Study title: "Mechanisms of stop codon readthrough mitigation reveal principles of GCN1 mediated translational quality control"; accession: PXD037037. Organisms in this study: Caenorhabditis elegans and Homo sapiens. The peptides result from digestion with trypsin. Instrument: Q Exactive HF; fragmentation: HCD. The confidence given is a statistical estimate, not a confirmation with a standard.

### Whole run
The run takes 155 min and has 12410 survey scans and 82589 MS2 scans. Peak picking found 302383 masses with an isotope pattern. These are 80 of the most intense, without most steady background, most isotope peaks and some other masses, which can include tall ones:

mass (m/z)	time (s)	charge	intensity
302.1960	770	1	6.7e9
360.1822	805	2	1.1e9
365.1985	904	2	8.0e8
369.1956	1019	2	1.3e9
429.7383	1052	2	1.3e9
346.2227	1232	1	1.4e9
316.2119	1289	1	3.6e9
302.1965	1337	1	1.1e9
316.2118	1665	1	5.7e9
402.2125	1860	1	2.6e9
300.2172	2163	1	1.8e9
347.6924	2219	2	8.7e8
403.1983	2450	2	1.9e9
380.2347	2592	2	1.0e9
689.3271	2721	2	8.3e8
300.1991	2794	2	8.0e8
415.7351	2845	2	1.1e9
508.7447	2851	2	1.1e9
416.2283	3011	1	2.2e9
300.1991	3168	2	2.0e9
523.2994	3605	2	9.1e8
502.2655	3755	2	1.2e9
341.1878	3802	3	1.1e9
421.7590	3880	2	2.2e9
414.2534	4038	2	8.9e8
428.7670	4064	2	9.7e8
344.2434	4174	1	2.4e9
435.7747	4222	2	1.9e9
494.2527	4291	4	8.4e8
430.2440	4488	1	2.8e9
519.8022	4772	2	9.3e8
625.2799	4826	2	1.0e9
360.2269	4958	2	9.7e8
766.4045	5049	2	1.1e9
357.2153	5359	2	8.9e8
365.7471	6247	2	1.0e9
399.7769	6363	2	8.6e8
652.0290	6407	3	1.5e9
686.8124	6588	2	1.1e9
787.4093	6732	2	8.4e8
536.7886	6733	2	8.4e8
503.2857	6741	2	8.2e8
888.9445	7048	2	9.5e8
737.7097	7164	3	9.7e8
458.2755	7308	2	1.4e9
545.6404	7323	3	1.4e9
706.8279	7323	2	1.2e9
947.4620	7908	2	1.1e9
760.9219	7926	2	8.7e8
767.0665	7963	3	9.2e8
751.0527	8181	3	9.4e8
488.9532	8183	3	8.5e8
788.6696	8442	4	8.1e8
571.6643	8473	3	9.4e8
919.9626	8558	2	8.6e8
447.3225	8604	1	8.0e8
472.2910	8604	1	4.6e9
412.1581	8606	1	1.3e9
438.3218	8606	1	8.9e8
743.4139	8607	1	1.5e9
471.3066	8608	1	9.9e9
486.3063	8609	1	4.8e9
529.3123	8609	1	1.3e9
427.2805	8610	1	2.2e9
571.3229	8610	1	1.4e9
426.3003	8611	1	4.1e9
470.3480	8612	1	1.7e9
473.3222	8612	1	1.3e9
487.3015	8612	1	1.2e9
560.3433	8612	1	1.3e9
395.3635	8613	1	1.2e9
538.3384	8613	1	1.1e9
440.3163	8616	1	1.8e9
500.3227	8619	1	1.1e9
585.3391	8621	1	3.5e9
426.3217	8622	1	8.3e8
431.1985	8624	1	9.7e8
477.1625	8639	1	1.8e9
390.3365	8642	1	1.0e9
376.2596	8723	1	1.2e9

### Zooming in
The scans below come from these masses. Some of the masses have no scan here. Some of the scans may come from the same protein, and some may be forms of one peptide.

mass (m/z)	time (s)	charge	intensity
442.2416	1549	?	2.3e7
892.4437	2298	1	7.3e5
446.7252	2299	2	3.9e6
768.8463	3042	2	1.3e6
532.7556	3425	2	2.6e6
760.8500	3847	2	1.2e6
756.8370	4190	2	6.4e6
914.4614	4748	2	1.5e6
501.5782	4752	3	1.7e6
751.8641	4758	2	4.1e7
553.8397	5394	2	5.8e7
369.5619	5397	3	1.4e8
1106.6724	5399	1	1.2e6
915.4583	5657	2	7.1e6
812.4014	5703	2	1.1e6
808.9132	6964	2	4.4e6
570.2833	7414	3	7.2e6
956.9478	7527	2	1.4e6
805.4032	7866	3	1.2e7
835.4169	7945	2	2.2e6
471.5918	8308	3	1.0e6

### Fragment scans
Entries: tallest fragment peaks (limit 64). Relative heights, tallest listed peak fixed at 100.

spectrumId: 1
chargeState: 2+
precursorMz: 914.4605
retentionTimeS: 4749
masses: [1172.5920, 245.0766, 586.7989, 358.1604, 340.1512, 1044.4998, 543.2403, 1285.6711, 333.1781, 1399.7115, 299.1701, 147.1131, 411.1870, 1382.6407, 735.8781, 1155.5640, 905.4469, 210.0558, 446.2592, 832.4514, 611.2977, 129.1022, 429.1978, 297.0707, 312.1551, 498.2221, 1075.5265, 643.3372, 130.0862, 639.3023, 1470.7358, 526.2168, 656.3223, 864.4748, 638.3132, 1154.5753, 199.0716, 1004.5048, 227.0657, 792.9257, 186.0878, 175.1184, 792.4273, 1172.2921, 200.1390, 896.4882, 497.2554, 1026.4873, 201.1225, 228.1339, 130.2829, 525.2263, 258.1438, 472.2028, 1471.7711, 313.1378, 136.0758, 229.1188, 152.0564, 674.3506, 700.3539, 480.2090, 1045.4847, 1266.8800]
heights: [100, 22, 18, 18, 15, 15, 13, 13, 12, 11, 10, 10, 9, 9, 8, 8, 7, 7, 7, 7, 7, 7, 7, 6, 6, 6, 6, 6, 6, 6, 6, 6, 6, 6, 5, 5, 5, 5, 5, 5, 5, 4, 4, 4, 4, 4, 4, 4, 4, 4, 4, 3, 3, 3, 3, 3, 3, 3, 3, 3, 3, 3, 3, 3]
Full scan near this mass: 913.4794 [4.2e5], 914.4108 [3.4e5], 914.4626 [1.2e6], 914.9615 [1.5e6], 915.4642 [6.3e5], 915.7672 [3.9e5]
Likeliest peptide: EDLANLPAGDRTEIGEK
P(correct): 0.99
Source protein: ABC-type glutathione-S-conjugate transporter (mrp-2, Q20943)
Peak labels: y_11 1172.5920, b_2 245.0766, y_11^2+ 586.7989, b_3 358.1604, b_3-H2O 340.1512, b_5 543.2403, y_12 1285.6711, y_3 333.1781, y_13 1399.7115, int LAN 299.1701, y_1 147.1131, b_4-H2O 411.1870, b_13 1382.6407, y_14^2+ 735.8781, y_11-NH3 1155.5640, precursor-H2O^2+ 905.4469, y_4 446.2592, y_7 832.4514, y_1-H2O 129.1022, b_4 429.1978, y_10 1075.5265, y_12^2+ 643.3372, y_1-NH3 130.0862, b_6-NH3 639.3023, y_14 1470.7358, b_5-NH3 526.2168, b_6 656.3223, b_6-H2O 638.3132, y_11-H2O 1154.5753, y_9 1004.5048, b_2-H2O 227.0657, y_15^2+ iso1 792.9257, int AN 186.0878, y_15^2+ 792.4273, int NL-CO 200.1390, int DL-CO 201.1225, int NL 228.1339, b_5-H2O 525.2263, y_2-H2O 258.1438, int DL 229.1188, y_13^2+ 700.3539

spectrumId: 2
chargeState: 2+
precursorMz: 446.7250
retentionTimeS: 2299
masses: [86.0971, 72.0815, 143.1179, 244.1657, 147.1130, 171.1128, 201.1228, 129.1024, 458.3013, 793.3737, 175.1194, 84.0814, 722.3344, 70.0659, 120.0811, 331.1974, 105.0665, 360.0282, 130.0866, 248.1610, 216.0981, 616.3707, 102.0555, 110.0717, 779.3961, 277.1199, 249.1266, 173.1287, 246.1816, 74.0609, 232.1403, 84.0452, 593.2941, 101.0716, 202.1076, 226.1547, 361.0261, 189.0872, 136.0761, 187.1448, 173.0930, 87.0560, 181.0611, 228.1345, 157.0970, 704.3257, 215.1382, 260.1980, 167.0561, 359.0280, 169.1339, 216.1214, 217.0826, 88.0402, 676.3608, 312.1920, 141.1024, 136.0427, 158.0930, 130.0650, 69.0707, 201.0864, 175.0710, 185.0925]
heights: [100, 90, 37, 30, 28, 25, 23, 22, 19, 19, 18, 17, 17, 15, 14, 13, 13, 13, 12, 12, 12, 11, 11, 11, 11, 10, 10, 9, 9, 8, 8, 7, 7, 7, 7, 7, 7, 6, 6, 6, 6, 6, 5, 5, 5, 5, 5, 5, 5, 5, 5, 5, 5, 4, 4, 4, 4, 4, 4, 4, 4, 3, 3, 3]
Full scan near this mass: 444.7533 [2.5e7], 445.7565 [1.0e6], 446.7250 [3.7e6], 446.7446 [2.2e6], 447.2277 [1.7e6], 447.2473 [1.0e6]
Likeliest peptide: VAEFDSPK
P(correct): 0.99
Source protein: ABC-type glutathione-S-conjugate transporter (mrp-2, Q20943)
Peak labels: imm V 72.0815, a_2 143.1179, y_2 244.1657, y_1 147.1130, b_2 171.1128, y_1-H2O 129.1024, y_7 793.3737, imm K-NH3 84.0814, y_6 722.3344, imm P 70.0659, imm F 120.0811, y_3 331.1974, y_1-NH3 130.0866, imm E 102.0555, imm E-H2O 84.0452, y_5 593.2941, y_2-H2O 226.1547, y_6-H2O 704.3257, imm D 88.0402

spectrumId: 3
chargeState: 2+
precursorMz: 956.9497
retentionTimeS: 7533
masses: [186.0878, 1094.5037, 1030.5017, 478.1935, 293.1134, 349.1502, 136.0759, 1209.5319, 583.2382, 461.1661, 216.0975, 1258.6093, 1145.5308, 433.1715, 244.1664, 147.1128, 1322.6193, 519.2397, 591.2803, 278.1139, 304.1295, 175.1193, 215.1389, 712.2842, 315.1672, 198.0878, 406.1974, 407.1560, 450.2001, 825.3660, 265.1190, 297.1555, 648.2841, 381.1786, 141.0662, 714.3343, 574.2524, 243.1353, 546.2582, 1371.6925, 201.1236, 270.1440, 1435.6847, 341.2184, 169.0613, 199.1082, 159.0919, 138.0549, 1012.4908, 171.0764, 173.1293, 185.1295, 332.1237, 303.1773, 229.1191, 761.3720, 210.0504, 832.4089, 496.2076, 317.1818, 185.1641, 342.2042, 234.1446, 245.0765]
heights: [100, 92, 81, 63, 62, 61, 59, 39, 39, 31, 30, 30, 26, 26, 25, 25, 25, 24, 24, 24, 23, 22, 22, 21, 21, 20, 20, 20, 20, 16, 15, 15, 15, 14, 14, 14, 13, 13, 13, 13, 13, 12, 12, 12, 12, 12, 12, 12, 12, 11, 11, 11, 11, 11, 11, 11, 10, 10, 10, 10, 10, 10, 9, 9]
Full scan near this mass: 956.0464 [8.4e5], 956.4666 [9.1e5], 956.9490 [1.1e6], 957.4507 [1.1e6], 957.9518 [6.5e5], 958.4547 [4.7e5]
Likeliest peptide: ANYEILDPTALESDM[+15.9949]SK
P(correct): 0.99
Source protein: RBR-type E3 ubiquitin transferase (ari-1.4, Q9NA31)
Peak labels: b_2 186.0878, y_10 1094.5037, y_10-CH4SO 1030.5017, b_4 478.1935, int YE 293.1134, b_3 349.1502, imm Y 136.0759, y_11 1209.5319, y_5 583.2382, b_4-NH3 461.1661, y_12-CH4SO 1258.6093, y_11-CH4SO 1145.5308, y_1 147.1128, y_12 1322.6193, y_5-CH4SO 519.2397, b_5 591.2803, int NY 278.1139, int EI-CO 215.1389, y_6 712.2842, int YEI 406.1974, int NYE 407.1560, a_4 450.2001, y_7 825.3660, int YE-CO 265.1190, y_6-CH4SO 648.2841, y_3 381.1786, b_5-NH3 574.2524, int EI 243.1353, y_13-CH4SO 1371.6925, int LD-CO 201.1236, int PTA 270.1440, y_13 1435.6847, b_2-NH3 169.0613, int PT 199.1082, int AL 185.1295, b_3-NH3 332.1237, int LD 229.1191, y_7-CH4SO 761.3720, y_8-CH4SO 832.4089, y_4 496.2076, y_3-CH4SO 317.1818, int ILD 342.2042, y_2 234.1446

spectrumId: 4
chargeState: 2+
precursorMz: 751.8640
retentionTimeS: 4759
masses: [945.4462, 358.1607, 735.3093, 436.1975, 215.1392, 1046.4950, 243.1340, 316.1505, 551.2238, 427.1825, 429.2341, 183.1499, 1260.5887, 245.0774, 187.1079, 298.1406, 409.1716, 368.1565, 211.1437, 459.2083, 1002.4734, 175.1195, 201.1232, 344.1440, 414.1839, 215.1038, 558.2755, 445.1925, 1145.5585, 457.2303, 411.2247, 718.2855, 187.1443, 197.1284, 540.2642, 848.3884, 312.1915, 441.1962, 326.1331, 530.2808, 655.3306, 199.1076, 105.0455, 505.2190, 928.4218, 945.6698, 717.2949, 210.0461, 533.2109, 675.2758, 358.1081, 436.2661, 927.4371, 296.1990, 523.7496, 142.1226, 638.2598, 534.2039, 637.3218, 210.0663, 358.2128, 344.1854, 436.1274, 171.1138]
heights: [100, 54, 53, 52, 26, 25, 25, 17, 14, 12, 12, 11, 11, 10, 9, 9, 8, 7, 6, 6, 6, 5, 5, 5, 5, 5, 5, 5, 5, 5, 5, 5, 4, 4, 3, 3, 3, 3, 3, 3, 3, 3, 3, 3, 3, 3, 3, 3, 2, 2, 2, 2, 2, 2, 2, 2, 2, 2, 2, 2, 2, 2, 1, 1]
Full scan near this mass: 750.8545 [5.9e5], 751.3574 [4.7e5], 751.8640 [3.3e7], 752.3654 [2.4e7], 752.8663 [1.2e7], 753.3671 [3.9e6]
Likeliest peptide: IEDVTPIPSDC[+57.0215]TR
P(correct): 0.99
Source protein: Small ribosomal subunit protein uS11 (rps-14, P48150)
Peak labels: y_8 945.4462, b_3 358.1607, y_6 735.3093, y_3 436.1975, a_2 215.1392, y_9 1046.4950, b_2 243.1340, int DVT 316.1505, y_4 551.2238, a_4 429.2341, int PI-CO 183.1499, y_11 1260.5887, int ED 245.0774, int DV-CO 187.1079, int DVT-H2O 298.1406, y_6^2+ 368.1565, int PI 211.1437, y_1 175.1195, int VT 201.1232, int EDV 344.1440, int DV 215.1038, b_5 558.2755, int EDVT 445.1925, y_10 1145.5585, b_4 457.2303, y_6-NH3 718.2855, b_5-H2O 540.2642, y_7 848.3884, int TPI 312.1915, int EDV-H2O 326.1331, a_5 530.2808, b_6 655.3306, int TP 199.1076, y_8-NH3 928.4218, y_6-H2O 717.2949, y_4-H2O 533.2109, y_8-H2O 927.4371, y_9^2+ 523.7496, y_5 638.2598, b_6-H2O 637.3218, int TP-CO 171.1138

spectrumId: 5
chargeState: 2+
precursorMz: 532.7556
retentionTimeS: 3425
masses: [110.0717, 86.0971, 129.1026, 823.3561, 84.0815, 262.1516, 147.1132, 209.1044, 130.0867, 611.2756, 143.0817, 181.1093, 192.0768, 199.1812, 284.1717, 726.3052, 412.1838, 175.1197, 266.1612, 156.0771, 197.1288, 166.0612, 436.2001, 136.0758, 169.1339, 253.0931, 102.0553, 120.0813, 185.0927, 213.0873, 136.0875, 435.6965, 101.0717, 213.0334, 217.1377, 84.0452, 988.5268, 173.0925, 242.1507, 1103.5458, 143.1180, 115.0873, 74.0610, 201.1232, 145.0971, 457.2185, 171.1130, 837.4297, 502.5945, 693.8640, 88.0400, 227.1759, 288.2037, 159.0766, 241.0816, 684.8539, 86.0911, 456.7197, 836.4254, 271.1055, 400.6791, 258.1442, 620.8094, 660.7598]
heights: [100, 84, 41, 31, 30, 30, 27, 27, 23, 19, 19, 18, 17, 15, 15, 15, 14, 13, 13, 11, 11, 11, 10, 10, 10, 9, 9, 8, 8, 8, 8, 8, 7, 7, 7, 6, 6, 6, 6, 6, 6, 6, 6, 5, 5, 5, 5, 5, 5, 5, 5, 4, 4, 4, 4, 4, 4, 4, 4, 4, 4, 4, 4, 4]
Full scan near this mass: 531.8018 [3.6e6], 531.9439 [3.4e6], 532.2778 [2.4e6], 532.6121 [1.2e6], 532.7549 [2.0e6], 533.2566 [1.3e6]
Likeliest peptide: AAVPDSFDSR
P(correct): 0.99
Source protein: Peptidase C1A papain C-terminal domain-containing protein (cpr-9, Q20950)
Peak labels: y_7 823.3561, y_2 262.1516, y_5 611.2756, b_2 143.0817, y_6 726.3052, y_7^2+ 412.1838, y_1 175.1197, imm F 120.0813, b_3 242.1507, a_2 115.0873, imm D 88.0400

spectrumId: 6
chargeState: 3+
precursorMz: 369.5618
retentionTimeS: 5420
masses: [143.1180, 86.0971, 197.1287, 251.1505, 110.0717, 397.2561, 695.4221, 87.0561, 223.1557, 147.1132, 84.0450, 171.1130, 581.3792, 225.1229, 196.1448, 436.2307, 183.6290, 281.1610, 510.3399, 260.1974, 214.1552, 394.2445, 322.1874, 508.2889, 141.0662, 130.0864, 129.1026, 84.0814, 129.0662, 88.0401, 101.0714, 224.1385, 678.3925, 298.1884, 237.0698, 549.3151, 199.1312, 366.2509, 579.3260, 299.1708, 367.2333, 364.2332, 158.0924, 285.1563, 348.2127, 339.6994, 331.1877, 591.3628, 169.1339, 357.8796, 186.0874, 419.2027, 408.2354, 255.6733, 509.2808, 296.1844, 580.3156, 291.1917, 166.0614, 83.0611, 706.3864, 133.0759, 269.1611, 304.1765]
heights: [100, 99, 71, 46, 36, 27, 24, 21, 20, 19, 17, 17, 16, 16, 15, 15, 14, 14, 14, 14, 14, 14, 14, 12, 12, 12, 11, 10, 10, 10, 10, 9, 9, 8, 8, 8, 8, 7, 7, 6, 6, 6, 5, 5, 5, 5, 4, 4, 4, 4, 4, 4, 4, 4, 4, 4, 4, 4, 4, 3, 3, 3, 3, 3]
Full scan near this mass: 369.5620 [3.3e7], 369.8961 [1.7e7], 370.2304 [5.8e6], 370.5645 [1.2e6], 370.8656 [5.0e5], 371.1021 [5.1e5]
Likeliest peptide: QLGINALHIK
P(correct): 0.99
Source protein: Small ribosomal subunit protein uS11 (rps-14, P48150)
Peak labels: int LG-CO 143.1180, imm L/I 86.0971, int LH 251.1505, imm H 110.0717, y_3 397.2561, y_6 695.4221, imm N 87.0561, int LH-CO 223.1557, y_1 147.1132, imm Q-NH3 84.0450, int LG 171.1130, y_5 581.3792, b_2-NH3 225.1229, int NALH 436.2307, b_3-H2O 281.1610, y_4 510.3399, y_2 260.1974, a_2 214.1552, b_4-H2O 394.2445, int ALH 322.1874, b_5-H2O 508.2889, y_1-NH3 130.0864, y_1-H2O 129.1026, imm K-NH3 84.0814, a_1 101.0714, b_2-H2O 224.1385, y_6-NH3 678.3925, y_3^2+ 199.1312, b_6-H2O 579.3260, b_3 299.1708, int LHI 364.2332, int NA-CO 158.0924, int GIN 285.1563, y_6^2+ 348.2127, y_6-NH3^2+ 339.6994, int NA 186.0874, y_4^2+ 255.6733, b_6-NH3 580.3156, y_5^2+ 291.1917

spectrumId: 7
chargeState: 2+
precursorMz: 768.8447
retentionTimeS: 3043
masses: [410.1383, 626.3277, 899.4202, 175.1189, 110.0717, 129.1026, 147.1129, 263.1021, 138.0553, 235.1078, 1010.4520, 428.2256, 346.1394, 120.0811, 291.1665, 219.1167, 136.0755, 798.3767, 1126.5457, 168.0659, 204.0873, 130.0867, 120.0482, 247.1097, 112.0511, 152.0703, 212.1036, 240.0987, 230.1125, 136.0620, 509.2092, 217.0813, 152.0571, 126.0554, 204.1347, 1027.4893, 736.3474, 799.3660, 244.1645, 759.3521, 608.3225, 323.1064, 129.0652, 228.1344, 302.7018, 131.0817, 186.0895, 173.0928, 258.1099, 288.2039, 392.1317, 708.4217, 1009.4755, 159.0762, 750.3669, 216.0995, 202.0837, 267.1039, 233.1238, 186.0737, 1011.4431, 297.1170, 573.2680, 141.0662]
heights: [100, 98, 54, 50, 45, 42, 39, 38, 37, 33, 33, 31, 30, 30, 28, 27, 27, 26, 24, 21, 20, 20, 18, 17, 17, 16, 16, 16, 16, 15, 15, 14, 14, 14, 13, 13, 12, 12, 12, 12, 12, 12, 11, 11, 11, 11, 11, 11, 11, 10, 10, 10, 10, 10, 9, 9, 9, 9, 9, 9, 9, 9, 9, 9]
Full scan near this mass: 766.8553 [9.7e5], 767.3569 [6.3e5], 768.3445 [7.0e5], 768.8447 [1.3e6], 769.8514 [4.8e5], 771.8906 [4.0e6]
Likeliest peptide: DFM[+15.9949]VQTGDPTHSGK via the M+1 peak
P(correct): 0.99
Source protein: Peptidyl-prolyl cis-trans isomerase 10 (cyn-10, P52017)
Peak labels: b_3 410.1383, y_6 626.3277, y_9 899.4202, imm H 110.0717, y_1-H2O 129.1026, y_1 147.1129, b_2 263.1021, a_2 235.1078, y_10-NH3 1010.4520, y_4 428.2256, b_3-CH4SO 346.1394, imm F 120.0811, y_3 291.1665, int M[+15.9949]V-CO 219.1167, y_8 798.3767, y_11 1126.5457, y_1-NH3 130.0867, int M[+15.9949]V 247.1097, int QT-H2O 212.1036, int QT 230.1125, b_4 509.2092, y_2 204.1347, y_10 1027.4893, precursor-CH4SO^2+ 736.3474, y_6-H2O 608.3225, int VQ 228.1344, int TG-CO 131.0817, b_3-H2O 392.1317, y_10-H2O 1009.4755, int TG 159.0762, b_5-CH4SO 573.2680, int TG-H2O 141.0662

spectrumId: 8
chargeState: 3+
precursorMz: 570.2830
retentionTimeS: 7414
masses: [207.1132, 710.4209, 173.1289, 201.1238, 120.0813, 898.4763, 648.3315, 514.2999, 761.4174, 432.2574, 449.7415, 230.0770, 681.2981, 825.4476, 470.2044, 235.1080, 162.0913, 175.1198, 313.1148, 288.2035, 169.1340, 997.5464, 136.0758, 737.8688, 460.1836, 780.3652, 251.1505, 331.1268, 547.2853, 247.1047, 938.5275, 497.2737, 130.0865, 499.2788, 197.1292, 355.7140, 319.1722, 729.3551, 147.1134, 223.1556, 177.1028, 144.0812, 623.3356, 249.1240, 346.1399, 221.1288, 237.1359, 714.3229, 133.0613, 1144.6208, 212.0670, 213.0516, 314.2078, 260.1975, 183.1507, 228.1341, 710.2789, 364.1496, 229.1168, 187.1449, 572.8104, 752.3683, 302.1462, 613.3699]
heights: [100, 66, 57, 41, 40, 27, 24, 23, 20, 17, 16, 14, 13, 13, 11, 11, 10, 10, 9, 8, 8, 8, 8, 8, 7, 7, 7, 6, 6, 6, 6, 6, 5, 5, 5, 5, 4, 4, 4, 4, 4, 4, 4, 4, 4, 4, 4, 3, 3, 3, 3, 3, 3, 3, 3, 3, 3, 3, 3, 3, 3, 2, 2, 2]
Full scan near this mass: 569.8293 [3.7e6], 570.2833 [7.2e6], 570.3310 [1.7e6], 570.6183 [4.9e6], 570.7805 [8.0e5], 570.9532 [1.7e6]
Likeliest peptide: SFNDTFVHITDISGR
P(correct): 0.99
Source protein: Small ribosomal subunit protein uS11 (rps-14, P48150)
Peak labels: a_2 207.1132, int IS-CO 173.1289, int IS 201.1238, imm F 120.0813, y_8 898.4763, y_6 648.3315, y_7 761.4174, y_4 432.2574, y_8^2+ 449.7415, int ND 230.0770, b_2 235.1080, y_1 175.1198, int NDT-H2O 313.1148, y_9 997.5464, y_13^2+ 737.8688, int HI 251.1505, int NDT 331.1268, y_5 547.2853, y_9^2+ 499.2788, y_3 319.1722, y_13-NH3^2+ 729.3551, int HI-CO 223.1556, y_11^2+ 623.3356, int TF 249.1240, int DTF-H2O 346.1399, int TF-CO 221.1288, int VH 237.1359, y_10 1144.6208, int DTF 364.1496, int DI 229.1168, y_10^2+ 572.8104, y_3-NH3 302.1462

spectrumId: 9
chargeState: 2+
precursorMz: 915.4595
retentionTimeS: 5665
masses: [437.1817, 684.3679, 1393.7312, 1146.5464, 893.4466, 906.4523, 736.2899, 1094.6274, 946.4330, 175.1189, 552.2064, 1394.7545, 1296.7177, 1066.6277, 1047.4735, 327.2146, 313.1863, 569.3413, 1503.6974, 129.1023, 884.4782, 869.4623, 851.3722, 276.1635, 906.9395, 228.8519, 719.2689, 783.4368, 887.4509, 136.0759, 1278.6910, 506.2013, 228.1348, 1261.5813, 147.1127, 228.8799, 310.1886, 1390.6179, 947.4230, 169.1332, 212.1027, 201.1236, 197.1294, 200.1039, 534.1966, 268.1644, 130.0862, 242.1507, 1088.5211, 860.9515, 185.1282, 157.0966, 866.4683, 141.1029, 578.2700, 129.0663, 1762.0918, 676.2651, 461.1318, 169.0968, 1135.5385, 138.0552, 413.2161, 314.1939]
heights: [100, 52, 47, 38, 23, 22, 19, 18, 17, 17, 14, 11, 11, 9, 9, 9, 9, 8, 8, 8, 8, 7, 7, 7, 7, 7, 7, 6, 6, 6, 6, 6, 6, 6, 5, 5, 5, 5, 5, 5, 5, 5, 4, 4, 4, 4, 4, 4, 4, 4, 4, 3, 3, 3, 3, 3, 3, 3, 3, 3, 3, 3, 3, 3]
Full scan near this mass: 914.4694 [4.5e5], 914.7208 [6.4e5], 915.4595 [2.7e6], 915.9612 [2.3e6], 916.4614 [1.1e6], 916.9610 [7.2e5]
Likeliest peptide: no confident match

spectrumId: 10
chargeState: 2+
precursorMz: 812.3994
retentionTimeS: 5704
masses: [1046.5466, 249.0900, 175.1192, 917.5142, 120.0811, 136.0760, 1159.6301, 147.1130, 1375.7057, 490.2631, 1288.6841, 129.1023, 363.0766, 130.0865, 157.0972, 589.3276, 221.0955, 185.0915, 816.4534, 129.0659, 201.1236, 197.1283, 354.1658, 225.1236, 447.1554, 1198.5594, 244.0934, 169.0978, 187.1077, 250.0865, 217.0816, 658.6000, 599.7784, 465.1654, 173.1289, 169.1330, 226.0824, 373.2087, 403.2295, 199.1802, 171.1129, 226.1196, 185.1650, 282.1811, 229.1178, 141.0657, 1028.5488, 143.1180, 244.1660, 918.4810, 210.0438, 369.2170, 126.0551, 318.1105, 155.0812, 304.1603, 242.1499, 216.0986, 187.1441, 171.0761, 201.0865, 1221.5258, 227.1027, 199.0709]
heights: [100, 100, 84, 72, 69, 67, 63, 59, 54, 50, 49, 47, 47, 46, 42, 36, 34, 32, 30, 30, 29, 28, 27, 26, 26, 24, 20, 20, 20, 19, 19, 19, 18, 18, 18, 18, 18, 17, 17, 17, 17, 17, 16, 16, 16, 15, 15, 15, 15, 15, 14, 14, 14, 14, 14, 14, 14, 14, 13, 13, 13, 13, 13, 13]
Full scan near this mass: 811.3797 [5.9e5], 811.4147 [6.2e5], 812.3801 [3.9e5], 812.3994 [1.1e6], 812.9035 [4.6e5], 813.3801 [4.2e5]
Likeliest peptide: M[+15.9949]TSELETNIVSVER
P(correct): 0.99
Source protein: ABC-type glutathione-S-conjugate transporter (mrp-2, Q20943)
Peak labels: y_9 1046.5466, b_2 249.0900, y_1 175.1192, y_8 917.5142, y_10 1159.6301, y_12 1375.7057, y_4 490.2631, y_11 1288.6841, y_5 589.3276, a_2 221.0955, b_2-CH4SO 185.0915, y_7 816.4534, int VE-CO 201.1236, b_4-H2O 447.1554, int VS-H2O 169.0978, int VS 187.1077, int SE 217.0816, b_4 465.1654, y_3 403.2295, int VE 229.1178, y_9-H2O 1028.5488, b_3-H2O 318.1105, y_2 304.1603, int TN 216.0986, int SE-H2O 199.0709

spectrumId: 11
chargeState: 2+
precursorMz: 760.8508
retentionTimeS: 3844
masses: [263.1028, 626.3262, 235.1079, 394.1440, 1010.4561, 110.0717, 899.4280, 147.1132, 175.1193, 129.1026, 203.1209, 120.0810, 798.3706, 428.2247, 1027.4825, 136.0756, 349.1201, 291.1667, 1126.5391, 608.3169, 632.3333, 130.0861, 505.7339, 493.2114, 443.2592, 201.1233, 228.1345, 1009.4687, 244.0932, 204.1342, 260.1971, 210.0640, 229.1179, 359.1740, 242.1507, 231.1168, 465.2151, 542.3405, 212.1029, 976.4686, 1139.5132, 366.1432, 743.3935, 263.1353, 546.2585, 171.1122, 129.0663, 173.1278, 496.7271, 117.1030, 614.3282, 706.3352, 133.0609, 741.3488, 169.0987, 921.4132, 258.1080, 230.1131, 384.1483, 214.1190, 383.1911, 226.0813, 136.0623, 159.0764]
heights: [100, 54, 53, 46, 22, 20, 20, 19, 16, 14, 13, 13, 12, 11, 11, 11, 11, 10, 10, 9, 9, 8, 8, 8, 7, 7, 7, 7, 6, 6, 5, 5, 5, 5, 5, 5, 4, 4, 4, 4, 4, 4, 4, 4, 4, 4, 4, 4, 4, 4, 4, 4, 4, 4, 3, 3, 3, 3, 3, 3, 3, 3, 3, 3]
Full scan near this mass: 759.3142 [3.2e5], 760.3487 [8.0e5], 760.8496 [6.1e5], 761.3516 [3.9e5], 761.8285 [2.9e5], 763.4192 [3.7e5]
Likeliest peptide: DFMVQTGDPTHSGK via the M+1 peak
P(correct): 0.99
Source protein: Peptidyl-prolyl cis-trans isomerase 10 (cyn-10, P52017)
Peak labels: b_2 263.1028, y_6 626.3262, a_2 235.1079, b_3 394.1440, y_10-NH3 1010.4561, imm H 110.0717, y_9 899.4280, y_1 147.1132, y_1-H2O 129.1026, int MV-CO 203.1209, imm F 120.0810, y_8 798.3706, y_4 428.2247, y_10 1027.4825, y_3 291.1667, y_11 1126.5391, y_6-H2O 608.3169, y_1-NH3 130.0861, y_10-NH3^2+ 505.7339, b_4 493.2114, int VQ 228.1345, y_10-H2O 1009.4687, y_2 204.1342, int MVQ 359.1740, int MV 231.1168, a_4 465.2151, int QT-H2O 212.1029, y_7 741.3488, int QT 230.1131, int TG 159.0764

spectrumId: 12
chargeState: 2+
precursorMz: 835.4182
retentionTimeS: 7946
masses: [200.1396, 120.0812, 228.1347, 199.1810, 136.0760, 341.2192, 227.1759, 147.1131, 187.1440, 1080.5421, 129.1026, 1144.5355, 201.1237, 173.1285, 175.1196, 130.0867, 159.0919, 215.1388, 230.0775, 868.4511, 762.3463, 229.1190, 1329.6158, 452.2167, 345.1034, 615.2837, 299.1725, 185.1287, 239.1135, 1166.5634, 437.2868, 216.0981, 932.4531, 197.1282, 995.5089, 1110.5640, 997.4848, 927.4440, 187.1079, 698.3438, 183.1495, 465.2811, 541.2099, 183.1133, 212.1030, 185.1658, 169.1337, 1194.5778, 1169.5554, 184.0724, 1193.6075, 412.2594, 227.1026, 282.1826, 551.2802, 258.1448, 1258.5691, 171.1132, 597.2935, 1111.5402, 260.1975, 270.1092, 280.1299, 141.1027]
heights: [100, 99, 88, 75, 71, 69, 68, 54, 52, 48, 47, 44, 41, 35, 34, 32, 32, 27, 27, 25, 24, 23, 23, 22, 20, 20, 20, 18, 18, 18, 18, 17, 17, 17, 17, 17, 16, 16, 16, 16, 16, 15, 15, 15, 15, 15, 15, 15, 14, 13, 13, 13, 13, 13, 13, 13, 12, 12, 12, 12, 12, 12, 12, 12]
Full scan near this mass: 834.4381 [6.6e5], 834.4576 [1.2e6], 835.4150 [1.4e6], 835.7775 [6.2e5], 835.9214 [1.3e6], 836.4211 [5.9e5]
Likeliest peptide: NLLANPDGIFYSM[+15.9949]AK
P(correct): 0.99
Source protein: ABC-type glutathione-S-conjugate transporter (mrp-2, Q20943)
Peak labels: a_2 200.1396, imm F 120.0812, b_2 228.1347, int LL-CO 199.1810, imm Y 136.0760, b_3 341.2192, int LL 227.1759, y_1 147.1131, y_10-CH4SO 1080.5421, y_1-H2O 129.1026, y_10 1144.5355, y_2-NH3 201.1237, y_1-NH3 130.0867, y_8-CH4SO 868.4511, y_6 762.3463, y_12 1329.6158, y_4 452.2167, y_5 615.2837, int LAN 299.1725, int LA 185.1287, y_8 932.4531, int NP 212.1030, y_11-CH4SO 1194.5778, b_4 412.2594, y_5-CH4SO 551.2802, y_11 1258.5691, int GI 171.1132, int PDG 270.1092

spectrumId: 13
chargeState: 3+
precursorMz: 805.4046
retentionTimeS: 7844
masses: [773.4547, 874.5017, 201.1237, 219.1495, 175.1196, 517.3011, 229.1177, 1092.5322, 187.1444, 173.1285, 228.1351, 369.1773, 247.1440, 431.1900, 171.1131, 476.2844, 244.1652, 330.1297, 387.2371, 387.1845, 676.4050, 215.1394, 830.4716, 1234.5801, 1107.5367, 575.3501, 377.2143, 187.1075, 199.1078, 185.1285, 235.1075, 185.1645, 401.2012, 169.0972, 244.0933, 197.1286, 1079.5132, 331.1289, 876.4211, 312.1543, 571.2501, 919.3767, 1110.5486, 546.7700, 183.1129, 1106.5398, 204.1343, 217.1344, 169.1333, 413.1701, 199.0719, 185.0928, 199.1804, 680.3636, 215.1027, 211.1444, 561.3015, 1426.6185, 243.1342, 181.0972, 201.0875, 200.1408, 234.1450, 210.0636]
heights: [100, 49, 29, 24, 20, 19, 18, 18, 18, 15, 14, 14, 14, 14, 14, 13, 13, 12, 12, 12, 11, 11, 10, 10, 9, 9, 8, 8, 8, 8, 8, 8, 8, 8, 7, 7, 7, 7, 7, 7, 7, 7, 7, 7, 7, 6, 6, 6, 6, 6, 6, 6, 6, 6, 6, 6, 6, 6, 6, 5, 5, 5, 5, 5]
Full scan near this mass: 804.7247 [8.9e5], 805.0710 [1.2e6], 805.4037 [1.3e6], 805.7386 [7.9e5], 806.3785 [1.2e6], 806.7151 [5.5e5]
Likeliest peptide: VFSSSPFGEGTSENITPTVVTTR via the M+1 peak
P(correct): 0.90
Source protein: Nuclear migration and anchoring protein unc-84 (unc-84, Q20745)
Peak labels: y_7 773.4547, y_8 874.5017, a_2 219.1495, y_1 175.1196, b_2 247.1440, y_4 476.2844, y_7^2+ 387.2371, y_6 676.4050, y_5 575.3501, y_3 377.2143, int GEG 244.0933, int SEN 331.1289, b_14 1426.6185

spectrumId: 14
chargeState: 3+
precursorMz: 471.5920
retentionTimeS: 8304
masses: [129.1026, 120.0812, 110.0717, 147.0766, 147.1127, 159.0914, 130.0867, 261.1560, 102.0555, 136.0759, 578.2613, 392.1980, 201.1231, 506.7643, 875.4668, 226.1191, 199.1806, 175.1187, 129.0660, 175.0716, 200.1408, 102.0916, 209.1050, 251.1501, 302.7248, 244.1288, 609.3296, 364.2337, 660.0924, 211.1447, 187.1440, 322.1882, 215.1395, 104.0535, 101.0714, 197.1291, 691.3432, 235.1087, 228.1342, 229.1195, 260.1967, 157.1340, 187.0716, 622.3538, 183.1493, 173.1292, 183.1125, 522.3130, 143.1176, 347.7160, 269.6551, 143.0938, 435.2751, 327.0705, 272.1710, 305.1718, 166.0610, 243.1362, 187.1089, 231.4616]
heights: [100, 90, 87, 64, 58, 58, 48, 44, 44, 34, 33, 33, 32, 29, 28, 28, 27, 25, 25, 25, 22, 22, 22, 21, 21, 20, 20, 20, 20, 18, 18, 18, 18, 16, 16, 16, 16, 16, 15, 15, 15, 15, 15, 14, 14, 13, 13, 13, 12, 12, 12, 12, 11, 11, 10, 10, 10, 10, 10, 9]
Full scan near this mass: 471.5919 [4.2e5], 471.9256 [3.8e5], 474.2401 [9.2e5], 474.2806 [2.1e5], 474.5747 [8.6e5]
Likeliest peptide: SSLLHALLGEMNK
P(correct): 0.99
Source protein: ABC-type glutathione-S-conjugate transporter (mrp-2, Q20943)
Peak labels: y_1-H2O 129.1026, imm H 110.0717, a_2 147.0766, y_1 147.1127, y_1-NH3 130.0867, y_2 261.1560, imm E 102.0555, y_5 578.2613, y_3 392.1980, y_9^2+ 506.7643, y_8 875.4668, b_2 175.0716, y_2-NH3 244.1288, b_6 609.3296, int LLH 364.2337, int LHA 322.1882, imm M 104.0535, y_6 691.3432, b_5^2+ 269.6551, int LLHA 435.2751, b_6^2+ 305.1718

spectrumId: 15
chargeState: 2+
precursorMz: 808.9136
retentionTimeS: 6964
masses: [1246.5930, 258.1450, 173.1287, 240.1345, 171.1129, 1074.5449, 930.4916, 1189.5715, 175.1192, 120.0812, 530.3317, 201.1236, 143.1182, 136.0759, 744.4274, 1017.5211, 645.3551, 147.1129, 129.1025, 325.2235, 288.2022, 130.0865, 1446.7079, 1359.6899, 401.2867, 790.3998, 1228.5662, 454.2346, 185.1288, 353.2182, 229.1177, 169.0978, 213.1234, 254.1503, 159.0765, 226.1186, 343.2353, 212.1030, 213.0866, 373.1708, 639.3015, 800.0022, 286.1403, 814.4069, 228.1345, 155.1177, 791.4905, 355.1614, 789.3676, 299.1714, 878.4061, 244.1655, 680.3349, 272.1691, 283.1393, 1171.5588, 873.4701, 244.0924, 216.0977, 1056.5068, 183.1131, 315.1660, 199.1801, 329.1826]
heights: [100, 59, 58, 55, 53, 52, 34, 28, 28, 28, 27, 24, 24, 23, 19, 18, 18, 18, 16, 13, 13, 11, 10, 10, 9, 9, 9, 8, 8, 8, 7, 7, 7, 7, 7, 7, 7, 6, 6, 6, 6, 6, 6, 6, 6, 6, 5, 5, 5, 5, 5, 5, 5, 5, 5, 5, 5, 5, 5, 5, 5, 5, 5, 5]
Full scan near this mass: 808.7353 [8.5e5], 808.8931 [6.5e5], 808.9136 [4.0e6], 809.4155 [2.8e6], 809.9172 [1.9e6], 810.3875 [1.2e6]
Likeliest peptide: VASIGDGSGEVDEILR
P(correct): 0.99
Source protein: ABC-type glutathione-S-conjugate transporter (mrp-2, Q20943)
Peak labels: y_12 1246.5930, b_3 258.1450, int SI-CO 173.1287, b_3-H2O 240.1345, b_2 171.1129, y_10 1074.5449, y_8 930.4916, y_11 1189.5715, y_1 175.1192, y_4 530.3317, int SI 201.1236, a_2 143.1182, y_6 744.4274, y_9 1017.5211, y_5 645.3551, y_2 288.2022, y_14 1446.7079, y_3 401.2867, b_4-H2O 353.2182, int EV 229.1177, int AS 159.0765, int SIGD 373.1708, int IGD 286.1403, y_13^2+ 680.3349, y_11-H2O 1171.5588, y_7 873.4701, int SI-H2O 183.1131, int ASIG 329.1826

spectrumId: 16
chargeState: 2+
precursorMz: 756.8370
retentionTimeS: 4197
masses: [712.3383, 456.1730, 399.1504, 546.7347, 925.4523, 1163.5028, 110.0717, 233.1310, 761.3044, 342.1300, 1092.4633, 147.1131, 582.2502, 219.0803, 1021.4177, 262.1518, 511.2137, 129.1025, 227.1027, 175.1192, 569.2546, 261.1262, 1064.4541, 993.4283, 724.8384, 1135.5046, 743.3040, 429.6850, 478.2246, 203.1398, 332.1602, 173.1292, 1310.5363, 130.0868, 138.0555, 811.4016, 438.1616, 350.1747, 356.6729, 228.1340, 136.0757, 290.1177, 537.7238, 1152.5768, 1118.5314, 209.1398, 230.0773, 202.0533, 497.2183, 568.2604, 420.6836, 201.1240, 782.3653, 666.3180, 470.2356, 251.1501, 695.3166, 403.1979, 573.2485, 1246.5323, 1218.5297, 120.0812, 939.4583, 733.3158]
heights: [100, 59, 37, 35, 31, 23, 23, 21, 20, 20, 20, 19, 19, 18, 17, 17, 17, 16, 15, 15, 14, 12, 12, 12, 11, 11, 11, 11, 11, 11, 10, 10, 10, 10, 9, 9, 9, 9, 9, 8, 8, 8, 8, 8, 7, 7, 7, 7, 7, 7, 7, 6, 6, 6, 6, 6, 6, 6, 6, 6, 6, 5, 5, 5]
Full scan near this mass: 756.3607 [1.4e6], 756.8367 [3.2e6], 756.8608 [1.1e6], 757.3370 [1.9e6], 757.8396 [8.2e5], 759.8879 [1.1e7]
Likeliest peptide: ADRDESSPYAAM[+15.9949]LA
P(correct): 0.85
Competing matches: another sequence or form, probability 0.15
Source protein: Small ribosomal subunit protein uS11 (rps-14, P48150) (or a close relative)
Peak labels: b_10^2+ 546.7347, b_11 1163.5028, b_7 761.3044, b_10 1092.4633, b_11^2+ 582.2502, b_9 1021.4177, b_9^2+ 511.2137, a_9 993.4283, precursor-CH4SO^2+ 724.8384, a_11 1135.5046, b_7-H2O 743.3040, b_8^2+ 429.6850, y_2 203.1398, int PYA 332.1602, b_12 1310.5363, y_3 350.1747, imm Y 136.0757, int AAM[+15.9949] 290.1177, b_10-H2O^2+ 537.7238, b_8-H2O^2+ 420.6836, int PYAA 403.1979, b_11-H2O^2+ 573.2485, b_12-CH4SO 1246.5323, a_7 733.3158

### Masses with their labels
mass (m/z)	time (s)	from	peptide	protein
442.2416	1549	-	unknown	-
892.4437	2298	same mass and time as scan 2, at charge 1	VAEFDSPK	mrp-2
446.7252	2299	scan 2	VAEFDSPK	mrp-2
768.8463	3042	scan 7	DFM[+15.9949]VQTGDPTHSGK via the M+1 peak	cyn-10
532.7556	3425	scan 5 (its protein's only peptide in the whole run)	AAVPDSFDSR	cpr-9 (rests on one peptide)
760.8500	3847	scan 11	DFMVQTGDPTHSGK via the M+1 peak	cyn-10
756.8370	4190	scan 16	ADRDESSPYAAM[+15.9949]LA	rps-14 (or a close relative)
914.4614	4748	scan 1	EDLANLPAGDRTEIGEK	mrp-2
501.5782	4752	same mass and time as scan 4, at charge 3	IEDVTPIPSDC[+57.0215]TR	rps-14
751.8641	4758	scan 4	IEDVTPIPSDC[+57.0215]TR	rps-14
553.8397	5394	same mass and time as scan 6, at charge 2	QLGINALHIK	rps-14
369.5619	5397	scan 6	QLGINALHIK	rps-14
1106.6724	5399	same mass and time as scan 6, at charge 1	QLGINALHIK	rps-14
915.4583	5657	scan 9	unknown	-
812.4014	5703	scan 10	M[+15.9949]TSELETNIVSVER	mrp-2
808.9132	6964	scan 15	VASIGDGSGEVDEILR	mrp-2
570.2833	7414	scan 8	SFNDTFVHITDISGR	rps-14
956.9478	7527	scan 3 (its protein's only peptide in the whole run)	ANYEILDPTALESDM[+15.9949]SK	ari-1.4 (rests on one peptide)
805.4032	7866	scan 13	VFSSSPFGEGTSENITPTVVTTR via the M+1 peak	unc-84
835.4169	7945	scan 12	NLLANPDGIFYSM[+15.9949]AK	mrp-2
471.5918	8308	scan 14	SSLLHALLGEMNK	mrp-2

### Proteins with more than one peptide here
- Scans 1, 2, 10, 12, 14 and 15: 6 peptides of ABC-type glutathione-S-conjugate transporter (mrp-2, Q20943). These scans cover residues 655-667, 718-734, 851-866, 1245-1258 and 1498-1520 of its 1525 residues.
- Scans 4, 6, 8 and 16: 4 peptides of Small ribosomal subunit protein uS11 (rps-14, P48150). These scans cover residues 37-51, 65-78, 88-97 and 130-142 of its 152 residues. 1 of the peptides could also come from a close relative.